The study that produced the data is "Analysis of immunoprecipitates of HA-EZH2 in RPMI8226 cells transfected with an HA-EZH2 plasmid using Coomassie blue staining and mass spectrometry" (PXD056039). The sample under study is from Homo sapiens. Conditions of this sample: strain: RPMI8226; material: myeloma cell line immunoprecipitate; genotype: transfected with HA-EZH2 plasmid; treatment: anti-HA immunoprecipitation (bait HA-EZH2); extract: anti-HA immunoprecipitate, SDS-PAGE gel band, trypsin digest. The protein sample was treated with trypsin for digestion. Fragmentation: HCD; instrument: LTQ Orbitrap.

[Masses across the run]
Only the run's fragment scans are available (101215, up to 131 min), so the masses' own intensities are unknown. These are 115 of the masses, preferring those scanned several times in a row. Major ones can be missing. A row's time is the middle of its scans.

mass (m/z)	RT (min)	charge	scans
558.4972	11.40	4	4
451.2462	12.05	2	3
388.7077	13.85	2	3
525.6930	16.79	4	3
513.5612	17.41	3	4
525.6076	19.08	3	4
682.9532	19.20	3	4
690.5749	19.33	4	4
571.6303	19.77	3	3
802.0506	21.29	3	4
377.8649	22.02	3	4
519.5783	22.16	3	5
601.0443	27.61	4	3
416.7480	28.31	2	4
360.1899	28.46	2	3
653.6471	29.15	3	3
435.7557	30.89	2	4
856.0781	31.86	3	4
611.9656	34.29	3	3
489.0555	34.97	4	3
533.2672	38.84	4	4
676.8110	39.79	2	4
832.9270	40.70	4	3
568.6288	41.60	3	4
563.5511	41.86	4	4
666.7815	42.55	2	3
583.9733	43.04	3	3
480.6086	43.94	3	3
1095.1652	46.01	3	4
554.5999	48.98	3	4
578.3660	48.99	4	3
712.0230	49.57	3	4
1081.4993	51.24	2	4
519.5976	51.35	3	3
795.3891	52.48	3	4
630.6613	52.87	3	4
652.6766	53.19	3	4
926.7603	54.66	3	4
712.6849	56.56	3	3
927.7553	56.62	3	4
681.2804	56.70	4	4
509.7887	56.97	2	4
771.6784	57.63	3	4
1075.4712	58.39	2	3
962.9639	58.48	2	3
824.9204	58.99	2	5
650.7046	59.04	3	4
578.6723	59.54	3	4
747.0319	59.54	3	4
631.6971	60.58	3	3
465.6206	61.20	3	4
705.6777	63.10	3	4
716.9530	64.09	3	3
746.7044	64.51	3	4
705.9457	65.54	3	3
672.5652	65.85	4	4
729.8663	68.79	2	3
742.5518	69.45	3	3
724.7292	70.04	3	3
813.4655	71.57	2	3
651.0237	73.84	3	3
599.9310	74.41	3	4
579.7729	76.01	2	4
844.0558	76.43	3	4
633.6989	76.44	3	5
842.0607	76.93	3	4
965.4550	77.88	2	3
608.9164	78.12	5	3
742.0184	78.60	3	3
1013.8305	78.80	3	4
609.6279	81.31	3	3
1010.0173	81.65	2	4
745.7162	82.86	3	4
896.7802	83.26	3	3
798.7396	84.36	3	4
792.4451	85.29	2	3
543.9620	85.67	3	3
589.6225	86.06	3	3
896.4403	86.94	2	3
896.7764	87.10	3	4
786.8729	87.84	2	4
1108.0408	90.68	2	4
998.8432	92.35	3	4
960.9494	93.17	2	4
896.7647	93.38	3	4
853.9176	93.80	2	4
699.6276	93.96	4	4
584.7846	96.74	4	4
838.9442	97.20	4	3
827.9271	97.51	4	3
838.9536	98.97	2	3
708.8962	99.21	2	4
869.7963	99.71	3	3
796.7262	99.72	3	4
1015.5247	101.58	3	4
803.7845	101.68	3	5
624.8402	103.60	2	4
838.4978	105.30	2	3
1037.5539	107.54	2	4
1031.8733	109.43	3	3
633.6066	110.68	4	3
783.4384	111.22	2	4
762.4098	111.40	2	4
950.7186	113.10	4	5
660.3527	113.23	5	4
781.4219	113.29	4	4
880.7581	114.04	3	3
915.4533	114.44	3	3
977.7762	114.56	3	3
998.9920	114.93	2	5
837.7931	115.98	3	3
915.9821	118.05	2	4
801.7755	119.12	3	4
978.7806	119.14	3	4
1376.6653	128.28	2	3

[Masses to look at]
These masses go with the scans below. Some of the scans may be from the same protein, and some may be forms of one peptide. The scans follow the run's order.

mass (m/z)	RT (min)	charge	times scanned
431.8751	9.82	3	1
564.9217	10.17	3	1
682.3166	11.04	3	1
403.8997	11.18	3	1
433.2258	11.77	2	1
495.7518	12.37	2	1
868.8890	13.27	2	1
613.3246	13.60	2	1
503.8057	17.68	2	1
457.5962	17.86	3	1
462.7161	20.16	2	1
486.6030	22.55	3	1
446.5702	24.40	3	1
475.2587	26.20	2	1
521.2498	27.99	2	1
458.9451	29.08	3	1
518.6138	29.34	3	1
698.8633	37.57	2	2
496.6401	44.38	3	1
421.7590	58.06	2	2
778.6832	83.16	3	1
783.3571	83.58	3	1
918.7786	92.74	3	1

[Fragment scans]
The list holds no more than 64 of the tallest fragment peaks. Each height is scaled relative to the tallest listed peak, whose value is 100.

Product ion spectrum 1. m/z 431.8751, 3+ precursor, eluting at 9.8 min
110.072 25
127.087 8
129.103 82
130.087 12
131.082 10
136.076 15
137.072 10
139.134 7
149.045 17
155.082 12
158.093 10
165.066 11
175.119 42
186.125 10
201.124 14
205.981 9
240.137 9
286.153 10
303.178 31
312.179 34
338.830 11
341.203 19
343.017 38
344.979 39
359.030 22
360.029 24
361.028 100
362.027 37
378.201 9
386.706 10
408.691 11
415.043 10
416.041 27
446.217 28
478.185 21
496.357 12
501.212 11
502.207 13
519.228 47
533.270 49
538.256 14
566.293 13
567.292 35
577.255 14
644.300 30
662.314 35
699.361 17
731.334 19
Rank 1: KM(ox)NELETEQR (confidence 99%)
Fragment matches: 158.093 is y1-NH3, 175.119 is y1, 286.153 is y2-NH3, 303.178 is y2, 501.212 is b4-H2O, 519.228 is b4, 533.270 is y4, 644.300 is y5-H2O, 662.314 is y5

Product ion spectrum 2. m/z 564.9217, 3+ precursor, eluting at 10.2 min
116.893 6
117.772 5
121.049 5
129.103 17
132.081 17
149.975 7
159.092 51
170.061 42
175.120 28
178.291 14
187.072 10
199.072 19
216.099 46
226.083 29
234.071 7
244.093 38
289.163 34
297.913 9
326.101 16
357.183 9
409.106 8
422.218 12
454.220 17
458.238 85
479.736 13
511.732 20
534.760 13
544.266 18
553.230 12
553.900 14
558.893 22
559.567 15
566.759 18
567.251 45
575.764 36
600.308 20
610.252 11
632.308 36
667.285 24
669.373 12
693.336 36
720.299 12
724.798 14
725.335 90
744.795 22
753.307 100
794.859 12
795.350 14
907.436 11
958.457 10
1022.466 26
Rank 1: NEGEIQDSSM(ox)KPADR (confidence 99%)
Fragment matches: 175.120 is y1, 187.072 is internal EG, 216.099 is a2, 226.083 is b2-H2O, 244.093 is b2, 454.220 is y8^2+, 458.238 is y4, 479.736 is y9-CH4SO^2+, 511.732 is y9^2+, 566.759 is y10-H2O^2+, 567.251 is y10-NH3^2+, 575.764 is y10^2+, 600.308 is y11-CH4SO^2+, 632.308 is y11^2+, 669.373 is y6-CH4SO, 693.336 is y13-CH4SO^2+, 725.335 is y13^2+, 907.436 is y8, 958.457 is y9-CH4SO, 1022.466 is y9

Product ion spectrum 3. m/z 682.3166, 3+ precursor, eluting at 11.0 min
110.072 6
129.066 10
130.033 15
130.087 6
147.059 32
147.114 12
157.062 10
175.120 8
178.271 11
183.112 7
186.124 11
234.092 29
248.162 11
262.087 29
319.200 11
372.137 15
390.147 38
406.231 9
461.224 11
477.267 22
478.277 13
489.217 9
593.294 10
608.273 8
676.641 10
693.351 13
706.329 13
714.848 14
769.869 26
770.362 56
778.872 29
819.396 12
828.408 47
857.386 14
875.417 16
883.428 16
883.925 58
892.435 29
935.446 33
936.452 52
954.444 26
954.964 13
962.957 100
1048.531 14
Rank 1: C(pam)SQVQQDHLNQTDASATK (confidence 75%)
Fragment matches: 110.072 is imm H, 130.087 is y1-NH3, 147.059 is a1, 147.114 is y1, 234.092 is a2, 248.162 is y2, 262.087 is b2, 319.200 is y3, 372.137 is b3-H2O, 390.147 is b3, 406.231 is y4, 461.224 is a4, 477.267 is y5, 489.217 is b4, 593.294 is y11^2+, 676.641 is precursor-NH3^3+, 693.351 is y7, 706.329 is y13-NH3^2+, 714.848 is y13^2+, 769.869 is y14-H2O^2+, 770.362 is y14-NH3^2+, 778.872 is y14^2+, 819.396 is y15-H2O^2+, 828.408 is y15^2+, 883.428 is y16-H2O^2+, 883.925 is y16-NH3^2+, 892.435 is y16^2+, 935.446 is y9, 1048.531 is y10

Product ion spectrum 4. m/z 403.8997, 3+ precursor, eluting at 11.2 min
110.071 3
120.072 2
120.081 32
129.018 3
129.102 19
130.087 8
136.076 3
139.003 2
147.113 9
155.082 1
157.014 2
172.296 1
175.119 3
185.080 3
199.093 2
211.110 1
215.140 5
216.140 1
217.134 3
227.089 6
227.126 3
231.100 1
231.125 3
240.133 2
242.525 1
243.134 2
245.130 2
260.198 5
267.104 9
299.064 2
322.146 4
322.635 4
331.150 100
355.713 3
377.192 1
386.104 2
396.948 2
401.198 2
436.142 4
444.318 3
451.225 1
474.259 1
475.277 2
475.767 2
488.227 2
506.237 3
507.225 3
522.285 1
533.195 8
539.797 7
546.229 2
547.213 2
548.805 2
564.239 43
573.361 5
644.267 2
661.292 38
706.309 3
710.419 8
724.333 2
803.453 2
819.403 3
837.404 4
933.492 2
Rank 1: LEEKHEALLK (confidence 99%)
Fragment matches: 110.071 is imm H, 129.102 is y1-H2O, 130.087 is y1-NH3, 147.113 is y1, 215.140 is a2, 243.134 is b2, 260.198 is y2, 355.713 is y6^2+, 444.318 is y4, 475.277 is y8-H2O^2+, 475.767 is y8-NH3^2+, 539.797 is y9-H2O^2+, 548.805 is y9^2+, 573.361 is y5, 710.419 is y6, 819.403 is b7-H2O, 837.404 is b7

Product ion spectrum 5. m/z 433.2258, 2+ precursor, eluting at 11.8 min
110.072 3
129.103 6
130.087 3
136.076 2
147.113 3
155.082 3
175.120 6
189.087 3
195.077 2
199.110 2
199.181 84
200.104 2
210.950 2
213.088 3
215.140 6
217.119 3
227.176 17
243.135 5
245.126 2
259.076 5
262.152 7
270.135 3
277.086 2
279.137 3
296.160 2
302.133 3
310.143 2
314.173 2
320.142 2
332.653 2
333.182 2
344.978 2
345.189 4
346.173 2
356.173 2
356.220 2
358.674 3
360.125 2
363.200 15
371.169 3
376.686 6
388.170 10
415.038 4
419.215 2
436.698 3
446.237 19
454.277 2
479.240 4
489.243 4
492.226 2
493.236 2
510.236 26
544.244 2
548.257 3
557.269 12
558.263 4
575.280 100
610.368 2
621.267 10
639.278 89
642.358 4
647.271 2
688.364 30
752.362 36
Rank 1: LLEM(ox)TSR (confidence 99%)
Fragment matches: 175.120 is y1, 189.087 is internal TS, 199.181 is a2, 215.140 is internal LE-CO, 227.176 is b2, 243.135 is internal LE, 245.126 is y2-NH3, 259.076 is internal EM(ox)-H2O, 262.152 is y2, 277.086 is internal EM(ox), 320.142 is y5^2+, 345.189 is y3-H2O, 346.173 is y3-NH3, 356.220 is b3, 363.200 is y3, 376.686 is y6^2+, 446.237 is y4-CH4SO, 492.226 is y4-H2O, 510.236 is y4, 575.280 is y5-CH4SO, 621.267 is y5-H2O, 639.278 is y5, 688.364 is y6-CH4SO, 752.362 is y6

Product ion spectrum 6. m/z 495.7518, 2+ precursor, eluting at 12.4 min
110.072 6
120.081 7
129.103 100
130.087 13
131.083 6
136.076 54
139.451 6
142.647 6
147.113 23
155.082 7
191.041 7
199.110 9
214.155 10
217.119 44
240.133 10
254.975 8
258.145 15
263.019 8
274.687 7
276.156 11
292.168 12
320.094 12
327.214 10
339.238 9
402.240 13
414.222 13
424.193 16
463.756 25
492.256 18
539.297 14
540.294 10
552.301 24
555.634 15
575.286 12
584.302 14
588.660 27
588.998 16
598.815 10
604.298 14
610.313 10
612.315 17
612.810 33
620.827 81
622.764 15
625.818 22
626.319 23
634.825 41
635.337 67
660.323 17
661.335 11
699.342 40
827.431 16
Rank 1: YKM(ox)YLEK (confidence 99%)
Fragment matches: 129.103 is y1-H2O, 130.087 is y1-NH3, 136.076 is imm Y, 147.113 is y1, 258.145 is y2-H2O, 276.156 is y2, 292.168 is b2, 414.222 is y6^2+, 424.193 is internal M(ox)YL, 463.756 is precursor-CH4SO^2+, 552.301 is y4, 699.342 is y5, 827.431 is y6

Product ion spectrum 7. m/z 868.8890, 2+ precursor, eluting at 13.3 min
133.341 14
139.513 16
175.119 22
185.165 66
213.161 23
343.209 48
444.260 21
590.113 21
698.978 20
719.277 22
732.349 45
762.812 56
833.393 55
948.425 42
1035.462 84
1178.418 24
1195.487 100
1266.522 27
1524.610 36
Rank 1: LVSGGGAC(cam)SDTGAC(cam)TPAR (confidence 99%)
Fragment matches: 175.119 is y1, 185.165 is a2, 213.161 is b2, 343.209 is y3, 444.260 is y4, 732.349 is y7, 762.812 is y16^2+, 833.393 is y8, 948.425 is y9, 1035.462 is y10, 1195.487 is y11, 1266.522 is y12, 1524.610 is y16

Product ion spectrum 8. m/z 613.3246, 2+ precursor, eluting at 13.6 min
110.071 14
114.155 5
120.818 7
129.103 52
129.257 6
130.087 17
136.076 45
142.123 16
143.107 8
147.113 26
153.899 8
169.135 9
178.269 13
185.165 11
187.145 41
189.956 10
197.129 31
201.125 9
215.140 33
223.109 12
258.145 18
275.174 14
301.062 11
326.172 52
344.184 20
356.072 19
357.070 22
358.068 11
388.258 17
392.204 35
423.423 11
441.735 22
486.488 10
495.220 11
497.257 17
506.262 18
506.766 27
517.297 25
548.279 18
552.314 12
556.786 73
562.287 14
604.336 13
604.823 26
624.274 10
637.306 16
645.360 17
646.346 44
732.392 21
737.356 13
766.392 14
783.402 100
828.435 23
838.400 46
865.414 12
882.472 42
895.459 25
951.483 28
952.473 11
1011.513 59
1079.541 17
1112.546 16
Rank 1: LTEVHEELQK (confidence 99%)
Fragment matches: 110.071 is imm H, 129.103 is y1-H2O, 130.087 is y1-NH3, 147.113 is y1, 187.145 is a2, 197.129 is b2-H2O, 215.140 is b2, 258.145 is y2-NH3, 275.174 is y2, 326.172 is b3-H2O, 344.184 is b3, 388.258 is y3, 392.204 is y6^2+, 441.735 is y7^2+, 495.220 is internal EVHE, 497.257 is y8-H2O^2+, 506.262 is y8^2+, 517.297 is y4, 548.279 is y9-NH3^2+, 556.786 is y9^2+, 646.346 is y5, 783.402 is y6, 838.400 is b7, 882.472 is y7, 951.483 is b8, 1011.513 is y8, 1079.541 is b9

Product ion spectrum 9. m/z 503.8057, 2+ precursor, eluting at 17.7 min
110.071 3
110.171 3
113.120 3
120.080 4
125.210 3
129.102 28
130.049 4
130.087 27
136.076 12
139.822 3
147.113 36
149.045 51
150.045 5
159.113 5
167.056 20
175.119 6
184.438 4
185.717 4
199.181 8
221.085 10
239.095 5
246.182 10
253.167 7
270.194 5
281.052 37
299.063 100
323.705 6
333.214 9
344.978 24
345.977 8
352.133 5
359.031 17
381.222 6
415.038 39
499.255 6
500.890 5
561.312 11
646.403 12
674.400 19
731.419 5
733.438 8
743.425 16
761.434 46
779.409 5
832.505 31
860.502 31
Rank 1: LRQYISVK (confidence 98%)
Fragment matches: 129.102 is y1-H2O, 130.087 is y1-NH3, 136.076 is imm Y, 147.113 is y1, 246.182 is y2, 253.167 is b2-NH3, 270.194 is b2, 333.214 is y3, 381.222 is b6^2+, 561.312 is b4, 646.403 is a5, 674.400 is b5, 733.438 is a6, 743.425 is b6-H2O, 761.434 is b6, 832.505 is a7, 860.502 is b7

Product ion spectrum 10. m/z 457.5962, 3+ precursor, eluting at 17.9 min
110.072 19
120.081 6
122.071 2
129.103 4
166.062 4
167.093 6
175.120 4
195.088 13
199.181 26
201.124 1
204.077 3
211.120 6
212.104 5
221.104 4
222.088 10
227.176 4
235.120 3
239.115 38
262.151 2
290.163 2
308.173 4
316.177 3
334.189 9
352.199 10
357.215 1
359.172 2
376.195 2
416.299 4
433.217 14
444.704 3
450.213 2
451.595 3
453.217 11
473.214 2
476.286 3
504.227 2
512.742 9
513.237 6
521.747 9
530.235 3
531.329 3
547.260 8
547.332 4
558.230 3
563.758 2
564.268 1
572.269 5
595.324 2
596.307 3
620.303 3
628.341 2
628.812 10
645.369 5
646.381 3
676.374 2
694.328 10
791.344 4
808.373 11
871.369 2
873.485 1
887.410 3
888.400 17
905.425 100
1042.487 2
Rank 1: QKLQDLNDLRK (confidence 90%)
Fragment matches: 120.081 is b2-H2O^2+, 129.103 is y1-H2O, 416.299 is y3, 451.595 is precursor-H2O^3+, 531.329 is y4, 595.324 is b5-H2O, 596.307 is b5-NH3, 628.341 is y5-NH3, 645.369 is y5, 873.485 is y7

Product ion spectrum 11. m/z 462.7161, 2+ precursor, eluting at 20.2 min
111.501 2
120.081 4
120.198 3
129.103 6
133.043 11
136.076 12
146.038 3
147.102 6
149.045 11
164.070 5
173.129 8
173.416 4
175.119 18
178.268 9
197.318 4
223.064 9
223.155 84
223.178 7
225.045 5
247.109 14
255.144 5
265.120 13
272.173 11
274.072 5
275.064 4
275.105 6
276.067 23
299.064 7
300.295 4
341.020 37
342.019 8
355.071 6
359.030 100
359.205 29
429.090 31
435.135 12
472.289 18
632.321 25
Rank 1: EYC(cam)LSPR (confidence 99%)
Fragment matches: 133.043 is imm C(cam), 136.076 is imm Y, 175.119 is y1, 255.144 is y2-NH3, 265.120 is a2, 272.173 is y2, 275.105 is b2-H2O, 359.205 is y3, 435.135 is b3-H2O, 472.289 is y4, 632.321 is y5

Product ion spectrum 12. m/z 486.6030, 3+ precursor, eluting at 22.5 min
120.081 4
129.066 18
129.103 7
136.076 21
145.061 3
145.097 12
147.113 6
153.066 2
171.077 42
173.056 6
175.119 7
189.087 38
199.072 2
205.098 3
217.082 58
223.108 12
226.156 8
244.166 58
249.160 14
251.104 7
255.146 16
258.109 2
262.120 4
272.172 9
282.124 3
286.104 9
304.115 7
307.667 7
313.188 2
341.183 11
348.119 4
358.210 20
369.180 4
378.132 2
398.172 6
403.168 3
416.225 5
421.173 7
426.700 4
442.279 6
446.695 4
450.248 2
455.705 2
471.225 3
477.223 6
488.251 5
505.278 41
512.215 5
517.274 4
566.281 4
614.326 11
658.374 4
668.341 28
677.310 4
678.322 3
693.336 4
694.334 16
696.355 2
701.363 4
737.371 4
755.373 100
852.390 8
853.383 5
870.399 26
Rank 1: TDKSILVSPTGPSR (confidence 90%)
Fragment matches: 175.119 is y1, 189.087 is a2, 199.072 is b2-H2O, 217.082 is b2, 307.667 is y6^2+, 416.225 is y4, 517.274 is y5, 614.326 is y6, 658.374 is b6, 701.363 is y7
Further peaks fit a co-eluting peptide: TDSYFNPK (2+), giving 147.113 is y1, 244.166 is y2, 304.115 is b3, 358.210 is y3, 505.278 is y4, 668.341 is y5, 755.373 is y6, 870.399 is y7

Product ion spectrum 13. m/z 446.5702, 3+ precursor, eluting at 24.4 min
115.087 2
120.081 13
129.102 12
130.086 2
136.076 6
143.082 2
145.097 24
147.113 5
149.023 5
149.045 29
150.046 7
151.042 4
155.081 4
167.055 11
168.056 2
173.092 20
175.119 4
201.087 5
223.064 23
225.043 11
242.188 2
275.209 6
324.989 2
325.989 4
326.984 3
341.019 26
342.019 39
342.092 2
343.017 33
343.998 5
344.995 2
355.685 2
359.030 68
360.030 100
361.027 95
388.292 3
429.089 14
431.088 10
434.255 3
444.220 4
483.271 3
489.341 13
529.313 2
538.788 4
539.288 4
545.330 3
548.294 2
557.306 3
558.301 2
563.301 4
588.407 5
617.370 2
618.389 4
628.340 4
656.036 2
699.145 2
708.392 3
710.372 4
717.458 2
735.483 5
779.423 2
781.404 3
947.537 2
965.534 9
Rank 1: RADTLAFEMKR (confidence 90%)
Fragment matches: 120.081 is imm F, 175.119 is y1, 355.685 is y5^2+, 434.255 is y3, 444.220 is b4, 529.313 is a5, 539.288 is b5-H2O, 557.306 is b5, 563.301 is y4, 628.340 is b6, 710.372 is y5, 781.404 is y6

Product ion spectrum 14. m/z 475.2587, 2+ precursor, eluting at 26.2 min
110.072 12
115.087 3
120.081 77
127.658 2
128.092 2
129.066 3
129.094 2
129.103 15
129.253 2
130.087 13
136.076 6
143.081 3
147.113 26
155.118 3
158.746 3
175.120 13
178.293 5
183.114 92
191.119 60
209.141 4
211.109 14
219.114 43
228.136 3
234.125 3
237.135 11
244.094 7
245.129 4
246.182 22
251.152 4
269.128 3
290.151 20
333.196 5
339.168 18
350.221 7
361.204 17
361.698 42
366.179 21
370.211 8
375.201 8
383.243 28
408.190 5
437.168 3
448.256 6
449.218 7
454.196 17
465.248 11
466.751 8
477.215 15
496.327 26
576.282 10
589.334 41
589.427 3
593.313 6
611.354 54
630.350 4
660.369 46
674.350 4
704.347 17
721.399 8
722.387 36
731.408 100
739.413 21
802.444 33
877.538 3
Rank 1: (pyro)-QVQDLHVK (confidence 99%)
Fragment matches: 110.072 is imm H, 129.103 is y1-H2O, 130.087 is y1-NH3, 147.113 is y1, 183.114 is a2, 209.141 is internal HV-CO, 211.109 is b2, 228.136 is internal VQ, 237.135 is internal HV, 244.094 is internal QD, 246.182 is y2, 251.152 is internal LH, 339.168 is b3, 350.221 is internal LHV, 361.204 is y6-H2O^2+, 361.698 is y6-NH3^2+, 366.179 is internal DLH, 370.211 is y6^2+, 383.243 is y3, 437.168 is b4-NH3, 454.196 is b4, 465.248 is internal DLHV, 466.751 is precursor-NH3^2+, 496.327 is y4, 611.354 is y5, 704.347 is b6, 721.399 is y6-H2O, 722.387 is y6-NH3, 739.413 is y6

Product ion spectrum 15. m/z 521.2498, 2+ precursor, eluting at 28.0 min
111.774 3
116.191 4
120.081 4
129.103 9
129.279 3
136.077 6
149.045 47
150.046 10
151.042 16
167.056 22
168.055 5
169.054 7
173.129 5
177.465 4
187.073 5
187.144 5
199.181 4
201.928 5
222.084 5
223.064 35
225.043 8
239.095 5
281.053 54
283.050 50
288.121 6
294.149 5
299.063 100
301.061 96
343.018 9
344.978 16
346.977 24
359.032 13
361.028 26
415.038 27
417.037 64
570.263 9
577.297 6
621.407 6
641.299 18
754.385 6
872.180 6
Rank 1: ADTLAFEM(ox)K (confidence 90%)
Fragment matches: 120.081 is imm F, 129.103 is y1-H2O, 187.073 is b2, 288.121 is b3, 294.149 is y2, 570.263 is y4, 641.299 is y5, 754.385 is y6

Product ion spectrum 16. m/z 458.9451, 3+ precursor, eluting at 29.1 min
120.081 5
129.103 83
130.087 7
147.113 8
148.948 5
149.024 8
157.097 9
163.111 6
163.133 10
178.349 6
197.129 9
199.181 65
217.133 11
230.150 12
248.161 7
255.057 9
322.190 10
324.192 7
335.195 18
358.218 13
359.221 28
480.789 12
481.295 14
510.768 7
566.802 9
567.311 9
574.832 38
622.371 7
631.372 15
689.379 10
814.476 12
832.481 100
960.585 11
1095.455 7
Rank 1: LLSTKPSSIISTK (confidence 99%)
Fragment matches: 129.103 is y1-H2O, 130.087 is y1-NH3, 147.113 is y1, 199.181 is a2, 230.150 is y2-H2O, 248.161 is y2, 335.195 is y3, 480.789 is y9^2+, 481.295 is y9^2+ iso1, 574.832 is y11^2+, 622.371 is y12-H2O^2+, 631.372 is y12^2+, 814.476 is b8, 832.481 is y8, 960.585 is y9

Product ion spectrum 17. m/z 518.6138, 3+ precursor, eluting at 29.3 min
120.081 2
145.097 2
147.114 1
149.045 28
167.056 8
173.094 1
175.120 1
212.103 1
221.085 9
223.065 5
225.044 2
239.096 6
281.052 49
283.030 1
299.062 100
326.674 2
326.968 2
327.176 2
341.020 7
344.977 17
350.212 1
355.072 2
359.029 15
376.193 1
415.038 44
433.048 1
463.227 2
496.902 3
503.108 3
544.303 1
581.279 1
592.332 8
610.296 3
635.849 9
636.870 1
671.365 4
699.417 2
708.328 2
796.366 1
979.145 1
Rank 1: GGPASPGGLQGLETRR isolated at M+1 (confidence 80%)
Fragment matches: 175.120 is y1, 212.103 is b3, 592.332 is y11^2+, 635.849 is y12^2+, 671.365 is y13^2+

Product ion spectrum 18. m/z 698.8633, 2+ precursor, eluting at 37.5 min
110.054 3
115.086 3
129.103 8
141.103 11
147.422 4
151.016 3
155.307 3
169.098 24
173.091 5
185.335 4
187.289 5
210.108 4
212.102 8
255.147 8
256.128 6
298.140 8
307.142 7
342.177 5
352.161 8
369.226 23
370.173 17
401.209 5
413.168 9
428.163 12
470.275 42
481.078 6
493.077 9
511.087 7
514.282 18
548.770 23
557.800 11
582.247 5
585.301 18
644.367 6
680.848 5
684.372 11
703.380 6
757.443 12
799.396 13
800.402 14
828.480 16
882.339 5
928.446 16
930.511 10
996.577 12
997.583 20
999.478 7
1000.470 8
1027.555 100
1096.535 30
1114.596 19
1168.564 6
Rank 1: GGPASPGGLQGLETR (confidence 90%)
Fragment matches: 212.102 is b3, 256.128 is internal PAS, 342.177 is a5, 352.161 is b5-H2O, 370.173 is b5, 514.282 is y10^2+, 557.800 is y11^2+, 703.380 is y6, 930.511 is y9, 1027.555 is y10, 1114.596 is y11
Further peaks fit a co-eluting peptide: VKESSIIAPAPAEDVDTPPR (3+), giving 369.226 is y3, 470.275 is y4, 585.301 is y5, 644.367 is b6, 684.372 is y6, 799.396 is y7, 928.446 is y8, 996.577 is b10, 999.478 is y9, 1096.535 is y10

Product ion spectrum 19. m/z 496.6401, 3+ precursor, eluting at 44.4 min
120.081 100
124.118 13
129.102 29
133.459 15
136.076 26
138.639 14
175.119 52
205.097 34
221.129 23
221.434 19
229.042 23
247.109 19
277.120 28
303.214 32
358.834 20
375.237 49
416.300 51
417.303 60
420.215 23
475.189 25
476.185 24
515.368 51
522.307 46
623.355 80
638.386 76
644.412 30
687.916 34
Rank 1: LVLRQSFEVLKR (confidence 99%)
Fragment matches: 120.081 is imm F, 175.119 is y1, 277.120 is internal FE, 303.214 is y2, 416.300 is y3, 515.368 is y4, 638.386 is y10^2+, 644.412 is y5, 687.916 is y11^2+

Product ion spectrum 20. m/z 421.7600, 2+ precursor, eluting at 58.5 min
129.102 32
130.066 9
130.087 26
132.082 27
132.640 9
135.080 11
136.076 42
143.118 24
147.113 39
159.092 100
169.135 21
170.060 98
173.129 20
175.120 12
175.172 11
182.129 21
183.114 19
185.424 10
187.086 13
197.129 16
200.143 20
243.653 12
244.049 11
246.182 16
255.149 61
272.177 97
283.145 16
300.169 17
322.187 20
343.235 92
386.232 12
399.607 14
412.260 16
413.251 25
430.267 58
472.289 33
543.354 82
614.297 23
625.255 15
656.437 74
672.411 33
Rank 1: WLISPVK (confidence 99%)
Fragment matches: 129.102 is y1-H2O, 130.087 is y1-NH3, 147.113 is y1, 159.092 is imm W, 169.135 is internal PV-CO, 197.129 is internal PV, 246.182 is y2, 272.177 is y5^2+, 300.169 is b2, 343.235 is y3, 412.260 is y4-H2O, 413.251 is b3, 430.267 is y4, 543.354 is y5, 656.437 is y6

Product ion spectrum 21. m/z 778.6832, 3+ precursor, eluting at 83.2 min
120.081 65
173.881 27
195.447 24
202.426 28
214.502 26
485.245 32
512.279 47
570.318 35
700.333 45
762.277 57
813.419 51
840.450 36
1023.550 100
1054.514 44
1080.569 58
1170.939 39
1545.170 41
Rank 1: GRDDC(cam)GTFEDTGPLLQFDYK (confidence 90%)
Fragment matches: 120.081 is imm F, 512.279 is y8^2+, 700.333 is y5, 762.277 is b7, 813.419 is y6, 1023.550 is y8, 1080.569 is y9

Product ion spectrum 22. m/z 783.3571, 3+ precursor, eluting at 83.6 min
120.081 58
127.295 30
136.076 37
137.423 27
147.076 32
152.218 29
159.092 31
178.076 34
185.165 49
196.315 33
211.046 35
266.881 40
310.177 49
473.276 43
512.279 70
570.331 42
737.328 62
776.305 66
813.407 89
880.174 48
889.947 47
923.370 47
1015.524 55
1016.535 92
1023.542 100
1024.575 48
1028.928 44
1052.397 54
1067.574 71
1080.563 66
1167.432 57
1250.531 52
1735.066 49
Rank 1: GR(me)DDC(cam)GTFEDTGPLLQFDYK (confidence 20%); alternatively GRD(me)DC(cam)GTFEDTGPLLQFDYK (confidence 10%); alternatively GRDD(me)C(cam)GTFEDTGPLLQFDYK (confidence 10%)
These differ only in where the modification sits.
Fragment matches for the first candidate: 120.081 is imm F, 136.076 is imm Y, 147.076 is y2-NH3^2+, 310.177 is y2, 512.279 is y8^2+, 776.305 is b7, 813.407 is y6, 923.370 is b8, 1023.542 is y8, 1052.397 is b9, 1080.563 is y9, 1167.432 is b10

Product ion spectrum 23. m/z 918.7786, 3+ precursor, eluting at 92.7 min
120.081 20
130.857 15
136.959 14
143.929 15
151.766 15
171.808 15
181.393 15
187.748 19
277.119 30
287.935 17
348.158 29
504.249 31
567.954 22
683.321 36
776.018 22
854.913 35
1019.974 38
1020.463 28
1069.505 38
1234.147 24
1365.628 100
Rank 1: GVFEAIVDQSPFVPEETM(ox)EEQKTK (confidence 60%)
Fragment matches: 120.081 is imm F, 277.119 is internal FE, 348.158 is internal FEA, 504.249 is b5, 683.321 is y11^2+, 854.913 is y14^2+, 1019.974 is y17^2+, 1069.505 is y18^2+, 1365.628 is y11

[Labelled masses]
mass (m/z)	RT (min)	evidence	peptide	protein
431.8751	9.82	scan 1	KM(ox)NELETEQR	HOOK1
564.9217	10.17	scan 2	NEGEIQDSSM(ox)KPADR	HJURP
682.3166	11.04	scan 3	C(pam)SQVQQDHLNQTDASATK (uncertain)	HOOK1, if the peptide is right
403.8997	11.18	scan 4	LEEKHEALLK	HOOK1
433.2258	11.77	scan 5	LLEM(ox)TSR	RRP1B
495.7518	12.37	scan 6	YKM(ox)YLEK	HOOK1
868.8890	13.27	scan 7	LVSGGGAC(cam)SDTGAC(cam)TPAR	HOOK1
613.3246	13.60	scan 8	LTEVHEELQK	HOOK1
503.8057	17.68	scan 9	LRQYISVK	RRP1B
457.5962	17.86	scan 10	QKLQDLNDLRK	HOOK1
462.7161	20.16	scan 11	EYC(cam)LSPR	HJURP
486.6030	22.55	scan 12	TDKSILVSPTGPSR	RRP1B
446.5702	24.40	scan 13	RADTLAFEMKR	HOOK1
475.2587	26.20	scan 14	(pyro)-QVQDLHVK	HOOK1
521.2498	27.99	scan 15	ADTLAFEM(ox)K	HOOK1
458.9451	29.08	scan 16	LLSTKPSSIISTK	HJURP
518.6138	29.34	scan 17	GGPASPGGLQGLETRR isolated at M+1 (uncertain)	HJURP, if the peptide is right
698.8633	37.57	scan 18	GGPASPGGLQGLETR	HJURP
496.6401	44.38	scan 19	LVLRQSFEVLKR	RRP1B
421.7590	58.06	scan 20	WLISPVK	HJURP
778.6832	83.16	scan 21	GRDDC(cam)GTFEDTGPLLQFDYK	RRP1B
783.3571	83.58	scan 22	GR(me)DDC(cam)GTFEDTGPLLQFDYK (only a guess)	RRP1B, if the peptide is right
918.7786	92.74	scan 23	GVFEAIVDQSPFVPEETM(ox)EEQKTK (uncertain)	RRP1B, if the peptide is right

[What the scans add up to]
- Scans 1, 4, 6, 7, 8, 10, 13, 14 and 15: 9 peptides of Protein Hook homolog 1 (HOOK1, Q9UJC3). These scans cover residues 328-338, 377-384, 391-411, 502-511, 557-566, 606-612 and 685-702 of its 728 residues. Scan 3 may belong here too.
- Scans 2, 11, 16, 18 and 20: 5 peptides of Holliday junction recognition protein (HJURP, Q8NCD3). These scans cover residues 75-89, 274-286, 409-415, 444-450 and 469-483 of its 748 residues. Scan 17 may belong here too.
- Scans 5, 9, 12, 19 and 21: 5 peptides of Ribosomal RNA processing protein 1 homolog B (RRP1B, Q14684). These scans cover residues 31-38, 123-134, 282-301, 307-313 and 699-712 of its 758 residues. Scans 22 and 23 may belong here too.